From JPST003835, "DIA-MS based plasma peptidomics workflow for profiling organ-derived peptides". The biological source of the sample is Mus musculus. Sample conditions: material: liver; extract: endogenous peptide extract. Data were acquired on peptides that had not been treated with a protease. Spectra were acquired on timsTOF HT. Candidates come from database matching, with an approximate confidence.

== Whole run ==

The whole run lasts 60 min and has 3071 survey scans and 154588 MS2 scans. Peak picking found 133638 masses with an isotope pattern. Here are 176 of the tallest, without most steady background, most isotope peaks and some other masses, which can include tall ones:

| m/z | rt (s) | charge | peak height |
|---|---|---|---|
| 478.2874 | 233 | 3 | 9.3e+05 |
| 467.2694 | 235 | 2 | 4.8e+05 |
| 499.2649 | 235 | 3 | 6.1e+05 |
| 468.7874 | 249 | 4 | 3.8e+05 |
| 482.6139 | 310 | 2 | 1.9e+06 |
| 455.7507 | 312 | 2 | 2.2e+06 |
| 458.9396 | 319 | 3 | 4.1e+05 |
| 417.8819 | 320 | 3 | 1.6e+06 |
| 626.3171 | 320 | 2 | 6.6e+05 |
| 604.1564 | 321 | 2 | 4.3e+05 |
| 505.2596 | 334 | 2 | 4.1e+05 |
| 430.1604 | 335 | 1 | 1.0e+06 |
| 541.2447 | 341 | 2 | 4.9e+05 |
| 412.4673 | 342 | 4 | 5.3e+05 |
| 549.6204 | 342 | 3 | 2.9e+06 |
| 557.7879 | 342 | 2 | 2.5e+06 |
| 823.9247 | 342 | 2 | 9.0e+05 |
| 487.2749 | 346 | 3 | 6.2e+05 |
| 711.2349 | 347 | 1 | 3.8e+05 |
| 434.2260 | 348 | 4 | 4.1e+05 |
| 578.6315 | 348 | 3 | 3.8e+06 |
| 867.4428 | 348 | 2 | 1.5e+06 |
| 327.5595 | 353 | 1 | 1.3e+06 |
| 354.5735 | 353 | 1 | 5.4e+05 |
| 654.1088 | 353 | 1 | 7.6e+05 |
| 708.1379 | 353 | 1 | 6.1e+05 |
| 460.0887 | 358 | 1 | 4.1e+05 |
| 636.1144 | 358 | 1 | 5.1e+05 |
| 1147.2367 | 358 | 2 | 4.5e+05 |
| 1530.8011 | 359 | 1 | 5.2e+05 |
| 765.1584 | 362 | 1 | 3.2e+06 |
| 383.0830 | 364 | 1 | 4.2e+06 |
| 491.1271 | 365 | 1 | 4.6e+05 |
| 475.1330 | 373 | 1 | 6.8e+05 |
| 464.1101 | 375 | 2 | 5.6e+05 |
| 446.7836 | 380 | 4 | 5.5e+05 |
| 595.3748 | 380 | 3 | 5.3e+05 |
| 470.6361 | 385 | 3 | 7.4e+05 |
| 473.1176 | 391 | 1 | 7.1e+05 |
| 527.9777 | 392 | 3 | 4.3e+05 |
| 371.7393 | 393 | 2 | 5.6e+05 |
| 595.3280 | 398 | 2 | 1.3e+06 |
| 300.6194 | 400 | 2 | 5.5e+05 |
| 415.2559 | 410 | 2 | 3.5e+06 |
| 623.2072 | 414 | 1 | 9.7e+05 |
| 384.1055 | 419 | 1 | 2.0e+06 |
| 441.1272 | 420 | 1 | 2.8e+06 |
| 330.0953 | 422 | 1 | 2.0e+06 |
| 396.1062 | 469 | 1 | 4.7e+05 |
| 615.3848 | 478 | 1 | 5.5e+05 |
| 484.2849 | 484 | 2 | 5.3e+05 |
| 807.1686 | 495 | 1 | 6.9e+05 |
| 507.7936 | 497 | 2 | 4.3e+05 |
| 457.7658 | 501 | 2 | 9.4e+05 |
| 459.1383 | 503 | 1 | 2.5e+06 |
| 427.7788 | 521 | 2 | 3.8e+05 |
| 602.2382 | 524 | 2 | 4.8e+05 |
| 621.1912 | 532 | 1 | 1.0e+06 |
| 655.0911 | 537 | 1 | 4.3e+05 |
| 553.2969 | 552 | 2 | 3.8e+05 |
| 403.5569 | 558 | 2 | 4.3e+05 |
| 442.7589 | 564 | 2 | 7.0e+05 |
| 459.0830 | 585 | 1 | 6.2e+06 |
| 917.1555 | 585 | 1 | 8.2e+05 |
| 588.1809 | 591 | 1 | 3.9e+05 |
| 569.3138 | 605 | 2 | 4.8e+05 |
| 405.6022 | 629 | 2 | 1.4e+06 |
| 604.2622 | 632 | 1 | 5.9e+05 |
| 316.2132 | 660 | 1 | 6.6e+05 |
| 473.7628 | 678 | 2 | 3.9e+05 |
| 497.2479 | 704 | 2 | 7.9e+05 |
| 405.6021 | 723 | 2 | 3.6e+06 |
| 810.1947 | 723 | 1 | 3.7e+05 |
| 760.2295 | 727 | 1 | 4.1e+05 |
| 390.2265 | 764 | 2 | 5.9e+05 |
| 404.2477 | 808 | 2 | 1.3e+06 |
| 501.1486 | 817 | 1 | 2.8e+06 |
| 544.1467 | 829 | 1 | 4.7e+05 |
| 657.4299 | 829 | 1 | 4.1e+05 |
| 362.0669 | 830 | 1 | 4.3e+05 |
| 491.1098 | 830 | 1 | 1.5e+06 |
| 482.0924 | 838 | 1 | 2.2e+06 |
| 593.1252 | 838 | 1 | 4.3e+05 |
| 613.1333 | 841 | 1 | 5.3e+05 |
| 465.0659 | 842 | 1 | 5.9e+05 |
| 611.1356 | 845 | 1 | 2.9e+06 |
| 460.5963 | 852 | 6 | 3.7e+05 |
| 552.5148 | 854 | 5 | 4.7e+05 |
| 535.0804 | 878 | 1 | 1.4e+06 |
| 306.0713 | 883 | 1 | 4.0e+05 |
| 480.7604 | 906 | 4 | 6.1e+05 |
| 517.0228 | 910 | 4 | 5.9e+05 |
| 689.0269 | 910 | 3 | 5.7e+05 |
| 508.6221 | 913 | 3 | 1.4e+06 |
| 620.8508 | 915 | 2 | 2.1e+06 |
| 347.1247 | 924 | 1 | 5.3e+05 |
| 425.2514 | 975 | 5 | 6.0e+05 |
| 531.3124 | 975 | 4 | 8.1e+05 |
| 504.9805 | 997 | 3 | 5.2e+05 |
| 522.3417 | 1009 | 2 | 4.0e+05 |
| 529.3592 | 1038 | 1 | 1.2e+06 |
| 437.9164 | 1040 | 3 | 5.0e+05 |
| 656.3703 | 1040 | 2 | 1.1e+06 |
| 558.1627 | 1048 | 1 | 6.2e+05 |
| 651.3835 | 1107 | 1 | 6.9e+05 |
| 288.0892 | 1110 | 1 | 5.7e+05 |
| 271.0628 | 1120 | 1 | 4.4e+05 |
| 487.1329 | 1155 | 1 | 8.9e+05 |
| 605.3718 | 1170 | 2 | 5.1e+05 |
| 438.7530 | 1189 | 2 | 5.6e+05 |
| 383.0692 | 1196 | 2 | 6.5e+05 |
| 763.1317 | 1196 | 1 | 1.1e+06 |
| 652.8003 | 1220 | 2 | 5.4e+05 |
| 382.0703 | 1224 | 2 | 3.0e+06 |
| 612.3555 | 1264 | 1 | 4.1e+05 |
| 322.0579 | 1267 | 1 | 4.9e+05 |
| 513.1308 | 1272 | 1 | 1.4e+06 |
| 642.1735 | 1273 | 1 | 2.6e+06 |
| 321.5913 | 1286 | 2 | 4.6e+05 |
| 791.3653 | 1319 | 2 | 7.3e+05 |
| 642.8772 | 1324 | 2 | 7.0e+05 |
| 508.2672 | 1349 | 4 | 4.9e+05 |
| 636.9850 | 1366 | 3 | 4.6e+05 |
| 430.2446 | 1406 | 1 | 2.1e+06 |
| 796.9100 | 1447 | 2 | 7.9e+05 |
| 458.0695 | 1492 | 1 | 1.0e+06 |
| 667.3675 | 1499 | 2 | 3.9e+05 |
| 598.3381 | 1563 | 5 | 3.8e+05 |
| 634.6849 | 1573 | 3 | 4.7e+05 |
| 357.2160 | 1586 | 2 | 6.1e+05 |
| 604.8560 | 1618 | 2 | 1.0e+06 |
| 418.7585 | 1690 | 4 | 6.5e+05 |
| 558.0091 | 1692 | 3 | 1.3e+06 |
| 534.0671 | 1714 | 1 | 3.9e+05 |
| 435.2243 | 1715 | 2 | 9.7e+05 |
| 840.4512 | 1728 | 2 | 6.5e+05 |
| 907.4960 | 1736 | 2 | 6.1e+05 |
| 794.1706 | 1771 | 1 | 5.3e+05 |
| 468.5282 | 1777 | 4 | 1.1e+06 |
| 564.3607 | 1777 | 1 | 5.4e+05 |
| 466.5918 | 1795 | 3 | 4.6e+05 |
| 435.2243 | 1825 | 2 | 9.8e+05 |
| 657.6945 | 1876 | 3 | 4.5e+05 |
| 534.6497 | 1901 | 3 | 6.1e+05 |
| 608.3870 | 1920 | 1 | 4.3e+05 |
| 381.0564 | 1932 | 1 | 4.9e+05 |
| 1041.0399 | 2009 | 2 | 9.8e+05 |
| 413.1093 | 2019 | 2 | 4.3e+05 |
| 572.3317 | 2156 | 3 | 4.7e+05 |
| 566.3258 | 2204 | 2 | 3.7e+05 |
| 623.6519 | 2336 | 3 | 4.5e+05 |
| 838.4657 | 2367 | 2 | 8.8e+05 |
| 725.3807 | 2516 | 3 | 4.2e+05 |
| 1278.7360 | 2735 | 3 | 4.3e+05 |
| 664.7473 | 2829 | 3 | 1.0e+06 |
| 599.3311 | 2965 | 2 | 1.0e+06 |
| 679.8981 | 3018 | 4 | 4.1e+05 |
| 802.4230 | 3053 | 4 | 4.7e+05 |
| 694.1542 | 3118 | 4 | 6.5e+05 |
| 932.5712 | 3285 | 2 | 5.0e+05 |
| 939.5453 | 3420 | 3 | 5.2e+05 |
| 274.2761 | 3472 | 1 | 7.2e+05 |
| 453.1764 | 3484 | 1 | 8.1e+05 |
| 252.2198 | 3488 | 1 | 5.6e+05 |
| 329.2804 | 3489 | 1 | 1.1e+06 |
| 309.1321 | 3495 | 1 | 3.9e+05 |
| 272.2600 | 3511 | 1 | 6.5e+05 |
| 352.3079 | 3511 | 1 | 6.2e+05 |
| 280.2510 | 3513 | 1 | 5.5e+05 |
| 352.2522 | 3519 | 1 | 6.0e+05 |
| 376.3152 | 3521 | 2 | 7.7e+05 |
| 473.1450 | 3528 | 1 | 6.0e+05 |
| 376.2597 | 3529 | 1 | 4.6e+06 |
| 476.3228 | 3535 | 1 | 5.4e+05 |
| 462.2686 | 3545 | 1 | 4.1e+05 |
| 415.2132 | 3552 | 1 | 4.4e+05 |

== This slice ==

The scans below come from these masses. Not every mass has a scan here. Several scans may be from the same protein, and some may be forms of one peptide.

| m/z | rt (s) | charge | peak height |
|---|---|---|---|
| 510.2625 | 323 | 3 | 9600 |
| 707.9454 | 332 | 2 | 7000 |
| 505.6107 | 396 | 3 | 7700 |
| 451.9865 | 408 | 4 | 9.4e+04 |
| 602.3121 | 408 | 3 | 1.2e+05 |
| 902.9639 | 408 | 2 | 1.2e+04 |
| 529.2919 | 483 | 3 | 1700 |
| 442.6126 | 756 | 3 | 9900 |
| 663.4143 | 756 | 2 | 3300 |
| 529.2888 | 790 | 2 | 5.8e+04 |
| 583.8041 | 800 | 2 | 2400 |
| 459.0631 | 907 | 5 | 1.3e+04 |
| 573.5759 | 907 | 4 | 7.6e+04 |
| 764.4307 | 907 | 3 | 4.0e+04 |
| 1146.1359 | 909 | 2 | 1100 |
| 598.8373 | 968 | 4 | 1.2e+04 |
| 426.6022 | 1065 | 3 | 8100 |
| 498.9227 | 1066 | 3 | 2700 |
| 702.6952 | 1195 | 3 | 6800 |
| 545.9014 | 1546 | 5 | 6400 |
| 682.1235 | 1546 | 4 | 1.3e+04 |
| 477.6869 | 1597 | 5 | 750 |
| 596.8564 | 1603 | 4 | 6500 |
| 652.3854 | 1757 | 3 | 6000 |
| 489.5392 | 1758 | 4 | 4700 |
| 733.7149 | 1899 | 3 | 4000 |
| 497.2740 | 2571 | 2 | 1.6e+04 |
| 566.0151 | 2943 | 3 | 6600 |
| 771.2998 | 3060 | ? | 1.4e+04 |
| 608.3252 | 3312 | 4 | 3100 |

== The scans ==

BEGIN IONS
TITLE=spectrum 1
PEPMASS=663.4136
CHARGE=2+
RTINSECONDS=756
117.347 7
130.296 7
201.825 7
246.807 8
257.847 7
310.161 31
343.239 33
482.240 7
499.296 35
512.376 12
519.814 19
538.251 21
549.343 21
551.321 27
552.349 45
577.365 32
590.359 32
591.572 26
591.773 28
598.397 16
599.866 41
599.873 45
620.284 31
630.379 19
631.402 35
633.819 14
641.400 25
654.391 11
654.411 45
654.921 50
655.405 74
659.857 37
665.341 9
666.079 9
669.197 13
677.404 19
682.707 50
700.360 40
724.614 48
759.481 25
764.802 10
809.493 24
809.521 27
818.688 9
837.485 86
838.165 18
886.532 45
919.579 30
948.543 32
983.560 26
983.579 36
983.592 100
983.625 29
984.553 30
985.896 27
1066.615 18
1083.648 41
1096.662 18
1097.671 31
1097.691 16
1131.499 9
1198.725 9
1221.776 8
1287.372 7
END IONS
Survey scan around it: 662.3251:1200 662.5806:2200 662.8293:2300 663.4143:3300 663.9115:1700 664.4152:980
Proposed sequence: KTLPQKIQELK, probability 95%
Ions assigned: y5 = 630.379, y7 = 886.532, y8 = 983.592, y9 = 1096.662, b3 = 343.239, b7 = 809.521, b9 = 1066.615, b10++ = 590.359, y4-H2O = 499.296, b5-NH3 = 551.321, b8-H2O = 919.579, parent-H2O++ = 654.411

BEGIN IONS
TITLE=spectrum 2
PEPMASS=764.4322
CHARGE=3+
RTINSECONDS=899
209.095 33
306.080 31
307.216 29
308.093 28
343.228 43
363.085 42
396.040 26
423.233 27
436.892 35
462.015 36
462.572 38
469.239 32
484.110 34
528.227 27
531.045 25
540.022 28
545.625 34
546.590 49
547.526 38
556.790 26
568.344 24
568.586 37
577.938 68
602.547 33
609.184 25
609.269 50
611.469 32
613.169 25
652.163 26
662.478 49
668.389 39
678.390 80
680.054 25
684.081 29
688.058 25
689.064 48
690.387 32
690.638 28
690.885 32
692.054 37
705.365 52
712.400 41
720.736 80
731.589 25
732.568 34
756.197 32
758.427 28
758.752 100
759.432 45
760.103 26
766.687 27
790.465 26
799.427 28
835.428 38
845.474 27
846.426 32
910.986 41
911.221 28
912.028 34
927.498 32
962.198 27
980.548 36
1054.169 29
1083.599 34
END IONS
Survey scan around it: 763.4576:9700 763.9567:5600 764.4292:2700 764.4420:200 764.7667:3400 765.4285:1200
Proposed sequence: KTLPQKIQELKGSQDKHAEL, probability 90%
Ions assigned: y4 = 469.239, y10++ = 556.790, b3 = 343.228, b5 = 568.344, b14++ = 790.465, b16++ = 912.028, b17++ = 980.548, parent-H2O+++ = 758.427, parent-NH3+++ = 758.752

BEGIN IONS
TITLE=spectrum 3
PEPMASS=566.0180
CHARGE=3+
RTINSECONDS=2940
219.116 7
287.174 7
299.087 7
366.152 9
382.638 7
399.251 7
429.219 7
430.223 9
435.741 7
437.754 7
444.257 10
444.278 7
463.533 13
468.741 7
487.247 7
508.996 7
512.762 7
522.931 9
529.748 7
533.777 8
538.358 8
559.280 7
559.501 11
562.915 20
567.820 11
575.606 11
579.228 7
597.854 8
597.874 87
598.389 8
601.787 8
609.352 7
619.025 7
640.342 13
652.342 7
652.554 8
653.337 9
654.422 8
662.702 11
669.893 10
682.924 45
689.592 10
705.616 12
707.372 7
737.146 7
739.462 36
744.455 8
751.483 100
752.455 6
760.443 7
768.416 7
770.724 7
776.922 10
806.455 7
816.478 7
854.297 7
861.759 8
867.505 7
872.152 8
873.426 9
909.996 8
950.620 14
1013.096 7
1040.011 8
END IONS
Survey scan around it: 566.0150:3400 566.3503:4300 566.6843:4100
Proposed sequence: AFLGIPFAKPPVGLLR, probability 90%
Ions assigned: y6 = 654.422, y7 = 751.483, y9 = 950.620, y11++ = 597.874, y13++ = 682.924, y14++ = 739.462, b2 = 219.116, b15-H2O++ = 752.455

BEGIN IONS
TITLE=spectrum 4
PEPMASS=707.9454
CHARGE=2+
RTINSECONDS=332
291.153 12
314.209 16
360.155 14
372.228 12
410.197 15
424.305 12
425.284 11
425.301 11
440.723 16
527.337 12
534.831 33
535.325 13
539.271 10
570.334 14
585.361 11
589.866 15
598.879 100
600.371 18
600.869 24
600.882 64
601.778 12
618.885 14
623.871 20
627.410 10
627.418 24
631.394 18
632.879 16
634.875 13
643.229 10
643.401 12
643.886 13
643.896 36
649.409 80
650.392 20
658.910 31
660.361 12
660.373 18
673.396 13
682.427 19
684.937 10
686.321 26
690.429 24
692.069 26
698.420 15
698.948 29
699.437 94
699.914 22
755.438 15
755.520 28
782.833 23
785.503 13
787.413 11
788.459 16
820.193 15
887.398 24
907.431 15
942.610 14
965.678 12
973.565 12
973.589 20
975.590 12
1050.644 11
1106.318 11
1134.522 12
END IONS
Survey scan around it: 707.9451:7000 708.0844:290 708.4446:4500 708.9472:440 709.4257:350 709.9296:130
Proposed sequence: KSLIGKKGQQKTV, probability 99%
Ions assigned: y6 = 660.373, y7 = 788.459, y9 = 973.589, y11++ = 600.371, y12++ = 643.896, b6 = 627.418, b6++ = 314.209, b7 = 755.520, b10++ = 534.831, b11++ = 598.879, b12++ = 649.409, y10-NH3++ = 535.325, b4-NH3 = 425.284, b10-H2O = 1050.644, b11-H2O++ = 589.866, parent-H2O++ = 698.948, parent-NH3++ = 699.437, y11++ isotope = 600.869

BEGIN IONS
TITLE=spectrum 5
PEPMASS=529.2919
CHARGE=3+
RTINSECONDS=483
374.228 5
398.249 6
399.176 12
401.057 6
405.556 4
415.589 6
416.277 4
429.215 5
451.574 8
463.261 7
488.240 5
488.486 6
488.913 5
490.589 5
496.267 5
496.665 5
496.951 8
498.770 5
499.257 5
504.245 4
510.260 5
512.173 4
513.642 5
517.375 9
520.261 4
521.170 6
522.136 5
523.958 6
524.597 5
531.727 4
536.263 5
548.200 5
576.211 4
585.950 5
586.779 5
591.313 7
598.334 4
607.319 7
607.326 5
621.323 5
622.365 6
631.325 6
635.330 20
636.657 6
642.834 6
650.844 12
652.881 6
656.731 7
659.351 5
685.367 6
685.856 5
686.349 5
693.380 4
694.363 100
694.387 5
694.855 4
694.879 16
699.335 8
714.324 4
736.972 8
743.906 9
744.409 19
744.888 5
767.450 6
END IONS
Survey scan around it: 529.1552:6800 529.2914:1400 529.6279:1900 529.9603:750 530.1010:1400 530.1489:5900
Proposed sequence: VVSSPDKDRGEVVKA, probability 90%
Ions assigned: y11++ = 607.326, y12++ = 650.844, y13++ = 694.363, y14++ = 743.906, y14+++ = 496.267, b12++ = 635.330, y11-H2O++ = 598.334, y13-H2O++ = 685.367, y13-NH3++ = 685.856

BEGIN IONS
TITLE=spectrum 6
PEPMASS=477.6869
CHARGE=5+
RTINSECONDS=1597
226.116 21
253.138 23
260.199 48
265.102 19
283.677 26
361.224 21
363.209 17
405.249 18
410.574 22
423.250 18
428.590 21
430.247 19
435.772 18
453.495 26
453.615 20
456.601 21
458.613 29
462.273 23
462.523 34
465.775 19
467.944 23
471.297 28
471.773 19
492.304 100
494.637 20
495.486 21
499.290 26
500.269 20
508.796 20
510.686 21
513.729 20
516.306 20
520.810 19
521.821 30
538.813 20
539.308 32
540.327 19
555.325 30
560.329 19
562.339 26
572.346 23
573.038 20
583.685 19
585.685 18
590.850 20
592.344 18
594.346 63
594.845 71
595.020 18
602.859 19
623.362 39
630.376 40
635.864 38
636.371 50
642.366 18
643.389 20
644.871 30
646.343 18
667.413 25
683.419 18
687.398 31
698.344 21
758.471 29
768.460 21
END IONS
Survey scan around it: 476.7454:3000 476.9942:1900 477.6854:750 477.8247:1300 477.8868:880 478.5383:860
Proposed sequence: ARRLQFWTKTLPQKIQELK, probability 90%
Ions assigned: y2 = 260.199, y5 = 630.376, y6 = 758.471, y8++ = 492.304, b9++ = 594.346, b10++ = 644.871, b10+++ = 430.247, b11+++ = 467.944, b14+++ = 585.685, b15+++ = 623.362, y4-H2O = 499.290, y4-NH3 = 500.269, y9-NH3++ = 540.327, y10-NH3++ = 590.850, b10-H2O++ = 635.864, b9++ isotope = 594.845, b10-H2O++ isotope = 636.371

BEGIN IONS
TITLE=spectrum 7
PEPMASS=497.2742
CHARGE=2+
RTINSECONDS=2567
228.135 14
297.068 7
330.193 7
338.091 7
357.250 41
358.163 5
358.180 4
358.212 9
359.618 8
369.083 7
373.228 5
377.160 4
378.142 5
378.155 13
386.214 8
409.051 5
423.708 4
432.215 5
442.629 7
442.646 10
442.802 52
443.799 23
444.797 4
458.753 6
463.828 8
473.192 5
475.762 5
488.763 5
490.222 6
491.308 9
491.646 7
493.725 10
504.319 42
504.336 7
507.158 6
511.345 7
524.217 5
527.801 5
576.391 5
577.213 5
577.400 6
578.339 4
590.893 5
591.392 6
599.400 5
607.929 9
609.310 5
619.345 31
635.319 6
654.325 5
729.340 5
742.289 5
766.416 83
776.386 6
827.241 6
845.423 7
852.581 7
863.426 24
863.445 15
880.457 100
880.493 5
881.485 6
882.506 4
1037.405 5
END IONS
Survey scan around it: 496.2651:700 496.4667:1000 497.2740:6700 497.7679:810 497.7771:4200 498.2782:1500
Proposed sequence: INFDFPKL, probability 99%
Ions assigned: y3 = 357.250, y4 = 504.319, y5 = 619.345, y6 = 766.416, y7 = 880.457, b2 = 228.135, y7-NH3 = 863.426, y7-NH3++ = 432.215, b3-NH3 = 358.180, b7-NH3 = 845.423, parent-NH3++ = 488.763, int. NFDF = 524.217

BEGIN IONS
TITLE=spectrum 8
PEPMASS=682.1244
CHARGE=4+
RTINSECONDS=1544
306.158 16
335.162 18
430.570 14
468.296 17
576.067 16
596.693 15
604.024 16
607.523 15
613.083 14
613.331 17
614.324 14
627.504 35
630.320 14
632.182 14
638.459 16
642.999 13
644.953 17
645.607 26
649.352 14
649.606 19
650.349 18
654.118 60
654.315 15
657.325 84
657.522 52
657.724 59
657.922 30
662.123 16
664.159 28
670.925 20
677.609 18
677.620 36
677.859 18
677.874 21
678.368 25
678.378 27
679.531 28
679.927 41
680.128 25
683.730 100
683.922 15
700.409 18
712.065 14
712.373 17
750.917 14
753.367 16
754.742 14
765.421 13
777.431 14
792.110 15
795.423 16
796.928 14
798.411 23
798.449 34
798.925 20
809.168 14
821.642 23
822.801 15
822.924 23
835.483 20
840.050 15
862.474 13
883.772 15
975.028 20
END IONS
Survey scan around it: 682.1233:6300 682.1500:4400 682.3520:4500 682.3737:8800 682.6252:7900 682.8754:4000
Proposed sequence: FWTKTLPQKIQELKGSQDKHAEL, probability 90%
Ions assigned: y6 = 712.373, y11++ = 613.331, y12++ = 677.859, y15++ = 862.474, y17++ = 975.028, y17+++ = 650.349, b6 = 777.431, b12++ = 750.917, b11-NH3++ = 677.874, b13-H2O++ = 798.449, a2 = 306.158, parent-H2O++++ = 677.620, b11-NH3++ isotope = 678.378

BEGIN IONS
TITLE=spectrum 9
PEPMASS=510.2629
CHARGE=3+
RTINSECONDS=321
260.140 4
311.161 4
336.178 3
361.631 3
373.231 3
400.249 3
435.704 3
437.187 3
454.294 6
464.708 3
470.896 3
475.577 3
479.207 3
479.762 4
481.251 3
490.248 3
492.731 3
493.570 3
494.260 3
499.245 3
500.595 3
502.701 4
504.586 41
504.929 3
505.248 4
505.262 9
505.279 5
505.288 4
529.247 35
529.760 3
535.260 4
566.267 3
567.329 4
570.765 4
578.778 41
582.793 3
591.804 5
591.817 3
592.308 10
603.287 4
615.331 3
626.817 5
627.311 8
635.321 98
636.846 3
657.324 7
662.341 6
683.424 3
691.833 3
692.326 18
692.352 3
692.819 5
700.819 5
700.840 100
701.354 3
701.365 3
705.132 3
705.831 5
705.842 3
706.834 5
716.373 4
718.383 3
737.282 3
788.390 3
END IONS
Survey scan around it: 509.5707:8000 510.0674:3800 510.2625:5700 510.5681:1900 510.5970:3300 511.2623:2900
Proposed sequence: KMIVGNHEDRSRS, probability 90%
Ions assigned: y4 = 505.288, y9++ = 529.247, y10++ = 578.778, y11++ = 635.321, y12++ = 700.840, b2 = 260.140, b3 = 373.231, y5-NH3 = 603.287, y11-NH3++ = 626.817, y12-H2O++ = 691.833, y12-NH3++ = 692.326, parent-NH3+++ = 504.586

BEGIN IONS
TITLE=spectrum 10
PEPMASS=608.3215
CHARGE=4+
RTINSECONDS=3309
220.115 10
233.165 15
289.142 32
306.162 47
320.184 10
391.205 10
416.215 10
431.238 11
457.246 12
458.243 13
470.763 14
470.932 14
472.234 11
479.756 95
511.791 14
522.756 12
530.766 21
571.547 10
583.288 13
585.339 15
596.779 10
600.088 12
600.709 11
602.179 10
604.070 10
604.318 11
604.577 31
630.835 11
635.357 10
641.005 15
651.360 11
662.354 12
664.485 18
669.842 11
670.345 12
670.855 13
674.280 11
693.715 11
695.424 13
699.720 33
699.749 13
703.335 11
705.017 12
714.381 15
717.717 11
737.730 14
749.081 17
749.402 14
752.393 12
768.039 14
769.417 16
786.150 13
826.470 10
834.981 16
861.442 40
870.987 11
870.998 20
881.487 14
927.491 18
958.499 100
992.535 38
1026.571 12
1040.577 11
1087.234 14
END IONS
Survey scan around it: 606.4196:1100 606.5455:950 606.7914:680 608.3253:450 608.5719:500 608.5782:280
Proposed sequence: WFLDEAAARLLSVPFEKHSTL, probability 90%
Ions assigned: y3 = 320.184, y4 = 457.246, y5 = 585.339, y6 = 714.381, y7 = 861.442, y8 = 958.499, y8++ = 479.756, y15++ = 834.981, y18++ = 992.535, y19+++ = 699.720, b9++ = 530.766, y15-NH3++ = 826.470, y19-NH3++ = 1040.577, a2 = 306.162, parent-NH3++++ = 604.070, parent-NH3++++ isotope = 604.318

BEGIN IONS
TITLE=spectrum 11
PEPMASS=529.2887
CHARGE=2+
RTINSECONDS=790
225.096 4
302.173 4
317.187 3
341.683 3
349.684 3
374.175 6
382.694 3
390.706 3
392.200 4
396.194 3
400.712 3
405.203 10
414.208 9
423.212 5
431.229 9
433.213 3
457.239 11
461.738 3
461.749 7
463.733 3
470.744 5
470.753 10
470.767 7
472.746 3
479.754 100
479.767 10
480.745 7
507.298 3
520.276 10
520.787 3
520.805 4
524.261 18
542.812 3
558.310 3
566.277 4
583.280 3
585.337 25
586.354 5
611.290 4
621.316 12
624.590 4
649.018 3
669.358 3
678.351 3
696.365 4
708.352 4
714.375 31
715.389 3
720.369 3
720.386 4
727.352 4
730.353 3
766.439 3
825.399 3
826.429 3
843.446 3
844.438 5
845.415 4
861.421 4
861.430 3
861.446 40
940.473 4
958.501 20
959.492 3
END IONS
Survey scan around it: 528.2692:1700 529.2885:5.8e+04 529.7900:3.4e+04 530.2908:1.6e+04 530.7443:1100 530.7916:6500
Against scan 10, this peptide measures about 1372.69 Da lighter. Shared peaks include that scan's y4, y5, y6, y7, y8 and y8++.
Proposed sequence: VPFEKHSTL, probability 99%
Ions assigned: y4 = 457.239, y5 = 585.337, y6 = 714.375, y7 = 861.446, y7++ = 431.229, y8 = 958.501, y8++ = 479.754, b8++ = 463.733, y3-H2O = 302.173, y6-H2O = 696.365, y7-H2O = 843.446, y8-H2O = 940.473, y8-H2O++ = 470.744, b6-H2O = 720.386, parent-H2O++ = 520.276, int. HS = 225.096

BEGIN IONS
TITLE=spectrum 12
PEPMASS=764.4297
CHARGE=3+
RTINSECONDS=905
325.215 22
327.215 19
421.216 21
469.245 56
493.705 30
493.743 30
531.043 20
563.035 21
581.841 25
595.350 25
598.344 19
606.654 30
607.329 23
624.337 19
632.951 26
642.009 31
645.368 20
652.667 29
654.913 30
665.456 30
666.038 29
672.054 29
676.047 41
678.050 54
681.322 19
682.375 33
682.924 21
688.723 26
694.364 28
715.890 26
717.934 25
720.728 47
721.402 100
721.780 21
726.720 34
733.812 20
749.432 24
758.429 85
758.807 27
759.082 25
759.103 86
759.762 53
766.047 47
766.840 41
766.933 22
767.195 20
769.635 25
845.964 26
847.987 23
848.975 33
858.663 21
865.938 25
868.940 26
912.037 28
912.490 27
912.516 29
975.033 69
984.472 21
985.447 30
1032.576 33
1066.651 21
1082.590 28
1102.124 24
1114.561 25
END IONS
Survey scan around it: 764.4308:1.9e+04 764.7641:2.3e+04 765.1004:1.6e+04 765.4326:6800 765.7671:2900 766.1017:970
Proposed sequence: KTLPQKIQELKGSQDKHAEL, probability 90%
Ions assigned: y4 = 469.245, y9 = 984.472, y17++ = 975.033, b9 = 1066.651, b12++ = 682.924, b15++ = 847.987, b16++ = 912.037, y6-H2O = 694.364, b10-NH3++ = 581.841, b13-NH3++ = 717.934, parent-H2O+++ = 758.429

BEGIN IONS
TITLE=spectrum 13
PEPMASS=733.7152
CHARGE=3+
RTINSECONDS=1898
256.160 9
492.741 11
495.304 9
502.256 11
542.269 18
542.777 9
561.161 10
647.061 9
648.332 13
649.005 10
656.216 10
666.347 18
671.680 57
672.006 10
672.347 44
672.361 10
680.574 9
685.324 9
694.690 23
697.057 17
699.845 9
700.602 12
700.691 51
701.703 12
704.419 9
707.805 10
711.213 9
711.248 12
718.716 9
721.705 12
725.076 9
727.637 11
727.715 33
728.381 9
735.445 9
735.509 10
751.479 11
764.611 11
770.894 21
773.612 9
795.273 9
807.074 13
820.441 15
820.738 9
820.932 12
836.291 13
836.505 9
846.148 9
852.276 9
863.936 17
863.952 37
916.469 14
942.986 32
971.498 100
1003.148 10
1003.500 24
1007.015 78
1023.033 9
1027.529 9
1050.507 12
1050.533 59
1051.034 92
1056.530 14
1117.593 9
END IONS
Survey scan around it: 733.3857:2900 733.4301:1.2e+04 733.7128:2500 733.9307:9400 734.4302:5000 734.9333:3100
Proposed sequence: VSAGGTSVSSHILSPMSKGLFH, probability 99%
Ions assigned: y8 = 916.469, y9 = 1003.500, y9++ = 502.256, y14++ = 770.894, y15++ = 820.441, y16++ = 863.952, y18++ = 942.986, y19++ = 971.498, y20++ = 1007.015, y20+++ = 671.680, y21++ = 1050.533, y21+++ = 700.691, b12++ = 542.269, b18++ = 863.936, parent-H2O+++ = 727.715, y21++ isotope = 1051.034

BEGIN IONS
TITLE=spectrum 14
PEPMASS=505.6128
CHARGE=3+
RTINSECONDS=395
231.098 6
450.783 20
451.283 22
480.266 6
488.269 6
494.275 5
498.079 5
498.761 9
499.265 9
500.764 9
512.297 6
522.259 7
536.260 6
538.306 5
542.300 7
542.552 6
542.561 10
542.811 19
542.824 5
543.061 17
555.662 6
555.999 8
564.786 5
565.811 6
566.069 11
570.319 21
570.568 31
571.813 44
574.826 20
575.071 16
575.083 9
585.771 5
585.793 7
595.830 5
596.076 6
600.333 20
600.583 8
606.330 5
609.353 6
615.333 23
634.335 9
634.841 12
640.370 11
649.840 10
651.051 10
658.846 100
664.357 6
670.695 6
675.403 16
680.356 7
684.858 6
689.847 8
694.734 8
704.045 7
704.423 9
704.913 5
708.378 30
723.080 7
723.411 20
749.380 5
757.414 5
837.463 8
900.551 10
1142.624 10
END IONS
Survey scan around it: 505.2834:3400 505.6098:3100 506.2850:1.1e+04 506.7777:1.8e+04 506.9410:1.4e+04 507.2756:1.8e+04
Against scan 5, the neutral mass is about 71.04 Da lighter. Moved by the same mass, divided by the ion's charge: scan 5's y11++ to 571.813 (y10++ here), y12++ to 615.333 (y11++ here), y13++ to 658.846 (y12++ here), y14++ to 708.378 (y13++ here).
Proposed sequence: VVSSPDKDRGEVVK, probability 90%
Ions assigned: y10 = 1142.624, y10++ = 571.813, y11++ = 615.333, y12++ = 658.846, y13++ = 708.378, b11++ = 585.793, b13++ = 684.858, y11-H2O++ = 606.330, y12-H2O++ = 649.840

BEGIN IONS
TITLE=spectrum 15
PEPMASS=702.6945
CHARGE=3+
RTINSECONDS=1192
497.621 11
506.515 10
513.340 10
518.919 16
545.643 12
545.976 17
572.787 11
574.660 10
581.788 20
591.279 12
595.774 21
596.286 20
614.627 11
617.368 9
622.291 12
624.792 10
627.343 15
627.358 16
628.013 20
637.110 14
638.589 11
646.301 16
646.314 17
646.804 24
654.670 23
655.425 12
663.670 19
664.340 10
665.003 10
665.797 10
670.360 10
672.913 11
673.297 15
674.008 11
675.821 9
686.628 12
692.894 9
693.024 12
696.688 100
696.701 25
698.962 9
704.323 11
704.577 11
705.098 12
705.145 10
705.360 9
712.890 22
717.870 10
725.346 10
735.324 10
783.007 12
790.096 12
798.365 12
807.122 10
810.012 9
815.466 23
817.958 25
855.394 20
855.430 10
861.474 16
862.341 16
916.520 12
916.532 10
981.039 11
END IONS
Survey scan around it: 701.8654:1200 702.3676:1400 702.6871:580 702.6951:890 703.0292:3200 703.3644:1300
Proposed sequence: [-17.0265]-QDSASPIRNTHTGQVRGSLV, probability 90%
Ions assigned: y8 = 815.466, y9 = 916.520, y13++ = 712.890, y15++ = 817.958, y16++ = 861.474, y18+++ = 627.343, b11++ = 595.774, b12++ = 646.301, parent-H2O+++ = 696.688, b12++ isotope = 646.804

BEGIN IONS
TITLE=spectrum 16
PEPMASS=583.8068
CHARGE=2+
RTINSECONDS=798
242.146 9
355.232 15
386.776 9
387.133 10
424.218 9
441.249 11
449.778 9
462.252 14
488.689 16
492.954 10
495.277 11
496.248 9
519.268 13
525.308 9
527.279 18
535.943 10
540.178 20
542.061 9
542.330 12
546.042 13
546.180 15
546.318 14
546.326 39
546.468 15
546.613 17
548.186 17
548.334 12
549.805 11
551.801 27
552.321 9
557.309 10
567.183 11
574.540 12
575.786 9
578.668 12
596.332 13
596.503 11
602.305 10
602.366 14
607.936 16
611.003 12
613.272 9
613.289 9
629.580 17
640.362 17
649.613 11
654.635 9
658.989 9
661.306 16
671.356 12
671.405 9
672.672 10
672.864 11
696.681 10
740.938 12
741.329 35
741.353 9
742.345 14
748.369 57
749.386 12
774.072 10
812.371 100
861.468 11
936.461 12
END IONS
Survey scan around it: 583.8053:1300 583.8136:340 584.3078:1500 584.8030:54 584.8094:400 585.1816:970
Proposed sequence: [+42.0106]-AKIAQGAM[+15.9949]YR, probability 98%
Ions assigned: y5 = 613.272, y6 = 741.329, y7 = 812.371, y9++ = 527.279, b2 = 242.146, b3 = 355.232, y7-CH4SO = 748.369, y9-CH4SO++ = 495.277, parent-CH4SO++ = 551.801

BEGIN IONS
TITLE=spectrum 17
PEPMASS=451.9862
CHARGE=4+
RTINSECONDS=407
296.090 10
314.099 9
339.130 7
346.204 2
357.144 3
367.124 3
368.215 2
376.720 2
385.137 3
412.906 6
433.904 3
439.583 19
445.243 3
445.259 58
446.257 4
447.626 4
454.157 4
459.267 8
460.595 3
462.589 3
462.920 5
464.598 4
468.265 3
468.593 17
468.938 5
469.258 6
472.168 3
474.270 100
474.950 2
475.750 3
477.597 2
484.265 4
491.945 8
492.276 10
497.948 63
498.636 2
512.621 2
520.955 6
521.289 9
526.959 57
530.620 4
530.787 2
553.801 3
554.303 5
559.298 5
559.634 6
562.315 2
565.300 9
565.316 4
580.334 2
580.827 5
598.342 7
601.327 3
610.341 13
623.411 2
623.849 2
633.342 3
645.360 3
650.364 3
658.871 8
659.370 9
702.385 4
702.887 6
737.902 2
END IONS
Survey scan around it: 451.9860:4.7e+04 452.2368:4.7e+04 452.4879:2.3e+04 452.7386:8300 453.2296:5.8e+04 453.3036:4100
Proposed sequence: [-17.0265]-QDSASPIRNTHRGQVR, probability 99%
Ions assigned: y4 = 459.267, y6++ = 376.720, y8++ = 484.265, y9++ = 562.315, y10+++ = 412.906, y11+++ = 445.259, y12+++ = 474.270, y13+++ = 497.948, y14+++ = 526.959, y15+++ = 565.300, b3 = 314.099, b4 = 385.137, b5 = 472.168, y5-NH3 = 598.342, y8-NH3++ = 475.750, y9-NH3++ = 553.801, y10-NH3++ = 610.341, y11-NH3++ = 658.871, y12-NH3++ = 702.385, y13-NH3++ = 737.902, b3-H2O = 296.090, b4-H2O = 367.124, b5-H2O = 454.157, a4 = 357.144, y11-NH3++ isotope = 659.370

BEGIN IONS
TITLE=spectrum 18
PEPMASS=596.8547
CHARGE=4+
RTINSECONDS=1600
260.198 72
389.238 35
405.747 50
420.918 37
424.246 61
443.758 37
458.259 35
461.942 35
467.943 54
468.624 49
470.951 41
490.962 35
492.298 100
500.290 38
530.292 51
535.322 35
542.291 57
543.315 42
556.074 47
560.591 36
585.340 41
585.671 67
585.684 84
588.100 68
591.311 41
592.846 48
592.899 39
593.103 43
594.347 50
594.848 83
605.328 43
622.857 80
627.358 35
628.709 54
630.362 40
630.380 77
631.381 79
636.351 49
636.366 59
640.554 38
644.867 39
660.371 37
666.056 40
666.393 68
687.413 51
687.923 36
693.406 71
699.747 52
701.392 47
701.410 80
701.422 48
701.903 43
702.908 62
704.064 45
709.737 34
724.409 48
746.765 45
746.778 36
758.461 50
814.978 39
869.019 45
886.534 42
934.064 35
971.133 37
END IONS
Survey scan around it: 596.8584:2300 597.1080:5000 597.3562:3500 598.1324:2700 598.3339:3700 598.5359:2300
The same neutral mass as scan 6, in a different charge state and at about the same time. Recurring here: that scan's b9++, b10++, b11+++, b14+++, y2, y5 and y8++.
Proposed sequence: ARRLQFWTKTLPQKIQELK, probability 99%
Ions assigned: y2 = 260.198, y3 = 389.238, y5 = 630.380, y7 = 886.534, y8++ = 492.298, b8++ = 530.292, b9++ = 594.347, b10++ = 644.867, b11++ = 701.410, b11+++ = 467.943, b12+++ = 500.290, b14+++ = 585.671, b16+++ = 666.056, b18+++ = 746.765, b9-H2O++ = 585.340, b10-NH3++ = 636.351, b14-H2O++ = 869.019, b16+++ isotope = 666.393

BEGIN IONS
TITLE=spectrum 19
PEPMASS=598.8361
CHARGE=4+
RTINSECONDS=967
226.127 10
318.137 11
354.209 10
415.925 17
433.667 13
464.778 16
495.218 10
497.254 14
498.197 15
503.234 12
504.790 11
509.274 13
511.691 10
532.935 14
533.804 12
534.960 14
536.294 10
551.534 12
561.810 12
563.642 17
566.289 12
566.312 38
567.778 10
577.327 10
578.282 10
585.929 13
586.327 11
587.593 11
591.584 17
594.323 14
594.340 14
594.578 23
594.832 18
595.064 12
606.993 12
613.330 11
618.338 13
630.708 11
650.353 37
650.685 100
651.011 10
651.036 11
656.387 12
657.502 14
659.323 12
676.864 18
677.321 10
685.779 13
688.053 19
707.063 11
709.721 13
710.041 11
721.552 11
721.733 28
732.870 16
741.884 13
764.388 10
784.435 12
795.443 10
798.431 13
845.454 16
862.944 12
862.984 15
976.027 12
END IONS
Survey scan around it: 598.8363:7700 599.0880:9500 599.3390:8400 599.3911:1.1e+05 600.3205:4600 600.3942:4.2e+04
Proposed sequence: TKTLPQKIQELKGSQDKHAEL, probability 90%
Ions assigned: y11++ = 613.330, y13++ = 741.884, y14++ = 798.431, y17+++ = 650.353, y18+++ = 688.053, y19+++ = 721.733, y13-H2O++ = 732.870, parent-H2O++++ = 594.340, parent-NH3++++ = 594.578, parent-NH3++++ isotope = 594.832

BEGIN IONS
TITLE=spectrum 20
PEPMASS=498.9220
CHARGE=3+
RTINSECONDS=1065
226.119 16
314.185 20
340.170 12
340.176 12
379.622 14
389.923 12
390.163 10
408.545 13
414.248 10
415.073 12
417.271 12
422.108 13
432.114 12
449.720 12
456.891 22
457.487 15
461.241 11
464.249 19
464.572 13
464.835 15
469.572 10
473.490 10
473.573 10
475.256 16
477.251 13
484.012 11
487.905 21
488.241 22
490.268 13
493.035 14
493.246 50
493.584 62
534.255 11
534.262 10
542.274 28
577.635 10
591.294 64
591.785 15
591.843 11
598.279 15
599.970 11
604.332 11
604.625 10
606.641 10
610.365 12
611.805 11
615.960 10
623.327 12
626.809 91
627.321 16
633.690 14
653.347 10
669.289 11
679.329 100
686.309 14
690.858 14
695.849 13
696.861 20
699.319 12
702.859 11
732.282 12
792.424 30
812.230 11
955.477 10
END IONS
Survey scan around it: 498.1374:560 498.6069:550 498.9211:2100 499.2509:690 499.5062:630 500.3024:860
Proposed sequence: NKAPEYLHRFYG, probability 99%
Ions assigned: y4 = 542.274, y5 = 679.329, y5++ = 340.170, y6 = 792.424, y7 = 955.477, y9++ = 591.294, y10++ = 626.809, y11++ = 690.858, b3 = 314.185, b8++ = 477.251, y8-NH3++ = 534.255, b2-NH3 = 226.119, b6-NH3 = 686.309, parent-NH3+++ = 493.246, parent-NH3+++ isotope = 493.584

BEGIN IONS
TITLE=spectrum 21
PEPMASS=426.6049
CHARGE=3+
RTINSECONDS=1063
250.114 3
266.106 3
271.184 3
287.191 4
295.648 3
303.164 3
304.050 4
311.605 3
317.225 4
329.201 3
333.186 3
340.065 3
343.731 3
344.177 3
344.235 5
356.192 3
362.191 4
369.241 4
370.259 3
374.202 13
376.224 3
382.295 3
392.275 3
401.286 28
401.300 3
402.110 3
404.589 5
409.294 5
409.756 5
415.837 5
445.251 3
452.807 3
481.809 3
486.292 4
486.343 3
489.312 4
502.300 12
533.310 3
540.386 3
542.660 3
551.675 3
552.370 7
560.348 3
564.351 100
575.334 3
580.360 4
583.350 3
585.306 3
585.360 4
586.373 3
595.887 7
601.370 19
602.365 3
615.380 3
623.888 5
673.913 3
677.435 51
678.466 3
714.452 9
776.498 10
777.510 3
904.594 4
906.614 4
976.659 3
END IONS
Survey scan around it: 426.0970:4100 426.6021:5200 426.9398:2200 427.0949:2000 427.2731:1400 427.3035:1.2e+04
Proposed sequence: SSKAKVIYLIR, probability 99%
Ions assigned: y3 = 401.286, y4 = 564.351, y5 = 677.435, y6 = 776.498, y7 = 904.594, y7++ = 452.807, y9++ = 552.370, y10++ = 595.887, b3 = 303.164, b4 = 374.202, b5 = 502.300, b6 = 601.370, b7 = 714.452, b4-H2O = 356.192, b6-H2O = 583.350, int. VIY = 376.224

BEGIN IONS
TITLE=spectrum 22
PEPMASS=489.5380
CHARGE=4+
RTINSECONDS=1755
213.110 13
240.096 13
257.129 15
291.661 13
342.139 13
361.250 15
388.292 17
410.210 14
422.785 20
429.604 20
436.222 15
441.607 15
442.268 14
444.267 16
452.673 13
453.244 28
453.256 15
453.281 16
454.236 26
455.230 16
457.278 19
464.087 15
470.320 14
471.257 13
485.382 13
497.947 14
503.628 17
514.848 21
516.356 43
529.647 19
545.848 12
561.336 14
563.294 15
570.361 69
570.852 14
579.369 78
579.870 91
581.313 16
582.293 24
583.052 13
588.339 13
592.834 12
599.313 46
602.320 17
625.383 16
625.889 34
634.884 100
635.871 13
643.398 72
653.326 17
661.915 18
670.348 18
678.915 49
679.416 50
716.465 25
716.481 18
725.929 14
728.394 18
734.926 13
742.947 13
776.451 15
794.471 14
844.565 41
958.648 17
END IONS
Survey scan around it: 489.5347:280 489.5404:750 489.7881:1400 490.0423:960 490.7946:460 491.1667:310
Proposed sequence: QQLTQAQEALKSLGALKK, probability 99%
Ions assigned: y3 = 388.292, y5 = 516.356, y7 = 716.465, y8 = 844.565, y8++ = 422.785, y10++ = 514.848, y11++ = 579.369, y12++ = 643.398, y13++ = 678.915, y14++ = 742.947, b2 = 257.129, b4 = 471.257, b5 = 599.313, b6 = 670.348, y9-H2O++ = 470.320, y11-H2O++ = 570.361, y11-NH3++ = 570.852, y12-NH3++ = 634.884, b2-NH3 = 240.096, b4-H2O = 453.244, b4-NH3 = 454.236, b5-H2O = 581.313, b5-NH3 = 582.293, b6-NH3 = 653.326, int. EALK = 442.268, y11++ isotope = 579.870, y13++ isotope = 679.416

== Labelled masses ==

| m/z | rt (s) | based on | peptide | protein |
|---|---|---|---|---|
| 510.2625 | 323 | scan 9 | KMIVGNHEDRSRS | Gpat4 |
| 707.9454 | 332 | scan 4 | KSLIGKKGQQKTV | H2az1 |
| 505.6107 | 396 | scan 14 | VVSSPDKDRGEVVK | Acsm1 |
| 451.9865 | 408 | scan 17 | [-17.0265]-QDSASPIRNTHRGQVR | Ces2a |
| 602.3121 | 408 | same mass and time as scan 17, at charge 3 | [-17.0265]-QDSASPIRNTHRGQVR | Ces2a |
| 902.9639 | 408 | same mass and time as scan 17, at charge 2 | [-17.0265]-QDSASPIRNTHRGQVR | Ces2a |
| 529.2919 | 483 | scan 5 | VVSSPDKDRGEVVKA | Acsm1 |
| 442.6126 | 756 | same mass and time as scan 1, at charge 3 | KTLPQKIQELK | Ces2a (or a close relative) |
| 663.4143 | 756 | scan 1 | KTLPQKIQELK | Ces2a (or a close relative) |
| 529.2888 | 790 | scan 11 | VPFEKHSTL | Pgls |
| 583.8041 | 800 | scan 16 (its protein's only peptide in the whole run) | [+42.0106]-AKIAQGAM[+15.9949]YR | Anxa6 (rests on one peptide) |
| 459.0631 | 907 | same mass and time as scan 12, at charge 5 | KTLPQKIQELKGSQDKHAEL | Ces2a |
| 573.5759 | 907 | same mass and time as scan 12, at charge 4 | KTLPQKIQELKGSQDKHAEL | Ces2a |
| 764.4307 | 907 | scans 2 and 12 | KTLPQKIQELKGSQDKHAEL | Ces2a |
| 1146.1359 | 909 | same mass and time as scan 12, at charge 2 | KTLPQKIQELKGSQDKHAEL | Ces2a |
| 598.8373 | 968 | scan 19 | TKTLPQKIQELKGSQDKHAEL | Ces2a |
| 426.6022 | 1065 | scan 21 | SSKAKVIYLIR | Sult2a6 (or a close relative) |
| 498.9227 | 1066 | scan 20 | NKAPEYLHRFYG | G3bp2 |
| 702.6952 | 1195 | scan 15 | [-17.0265]-QDSASPIRNTHTGQVRGSLV | Ces2e |
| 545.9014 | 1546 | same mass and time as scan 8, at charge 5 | FWTKTLPQKIQELKGSQDKHAEL | Ces2a |
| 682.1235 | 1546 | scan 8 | FWTKTLPQKIQELKGSQDKHAEL | Ces2a |
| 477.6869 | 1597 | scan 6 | ARRLQFWTKTLPQKIQELK | Ces2a (or a close relative) |
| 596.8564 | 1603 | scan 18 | ARRLQFWTKTLPQKIQELK | Ces2a (or a close relative) |
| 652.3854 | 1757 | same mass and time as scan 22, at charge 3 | QQLTQAQEALKSLGALKK | Tbl2 |
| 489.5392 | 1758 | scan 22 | QQLTQAQEALKSLGALKK | Tbl2 |
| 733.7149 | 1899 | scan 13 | VSAGGTSVSSHILSPMSKGLFH | Ces2a |
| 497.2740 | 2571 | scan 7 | INFDFPKL | Ddx6 |
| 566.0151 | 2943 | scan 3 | AFLGIPFAKPPVGLLR | Ces2a |
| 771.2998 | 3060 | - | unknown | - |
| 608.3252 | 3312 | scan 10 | WFLDEAAARLLSVPFEKHSTL | Pgls |

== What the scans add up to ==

- Scans 1, 2, 3, 6, 8, 12, 13, 17, 18 and 19: 8 peptides of Pyrethroid hydrolase Ces2a (Ces2a, Q8QZR3). These scans cover residues 27-42, 57-72, 226-247 and 531-558 of its 558 residues. 2 of the peptides could also come from a close relative.
- Scans 5 and 14: 2 peptides of Acyl-coenzyme A synthetase ACSM1, mitochondrial (Acsm1, Q91VA0). These scans cover residues 495-509 of its 573 residues.
- Scans 10 and 11: 2 peptides of 6-phosphogluconolactonase (Pgls, Q9CQ60). These scans cover residues 237-257 of its 257 residues.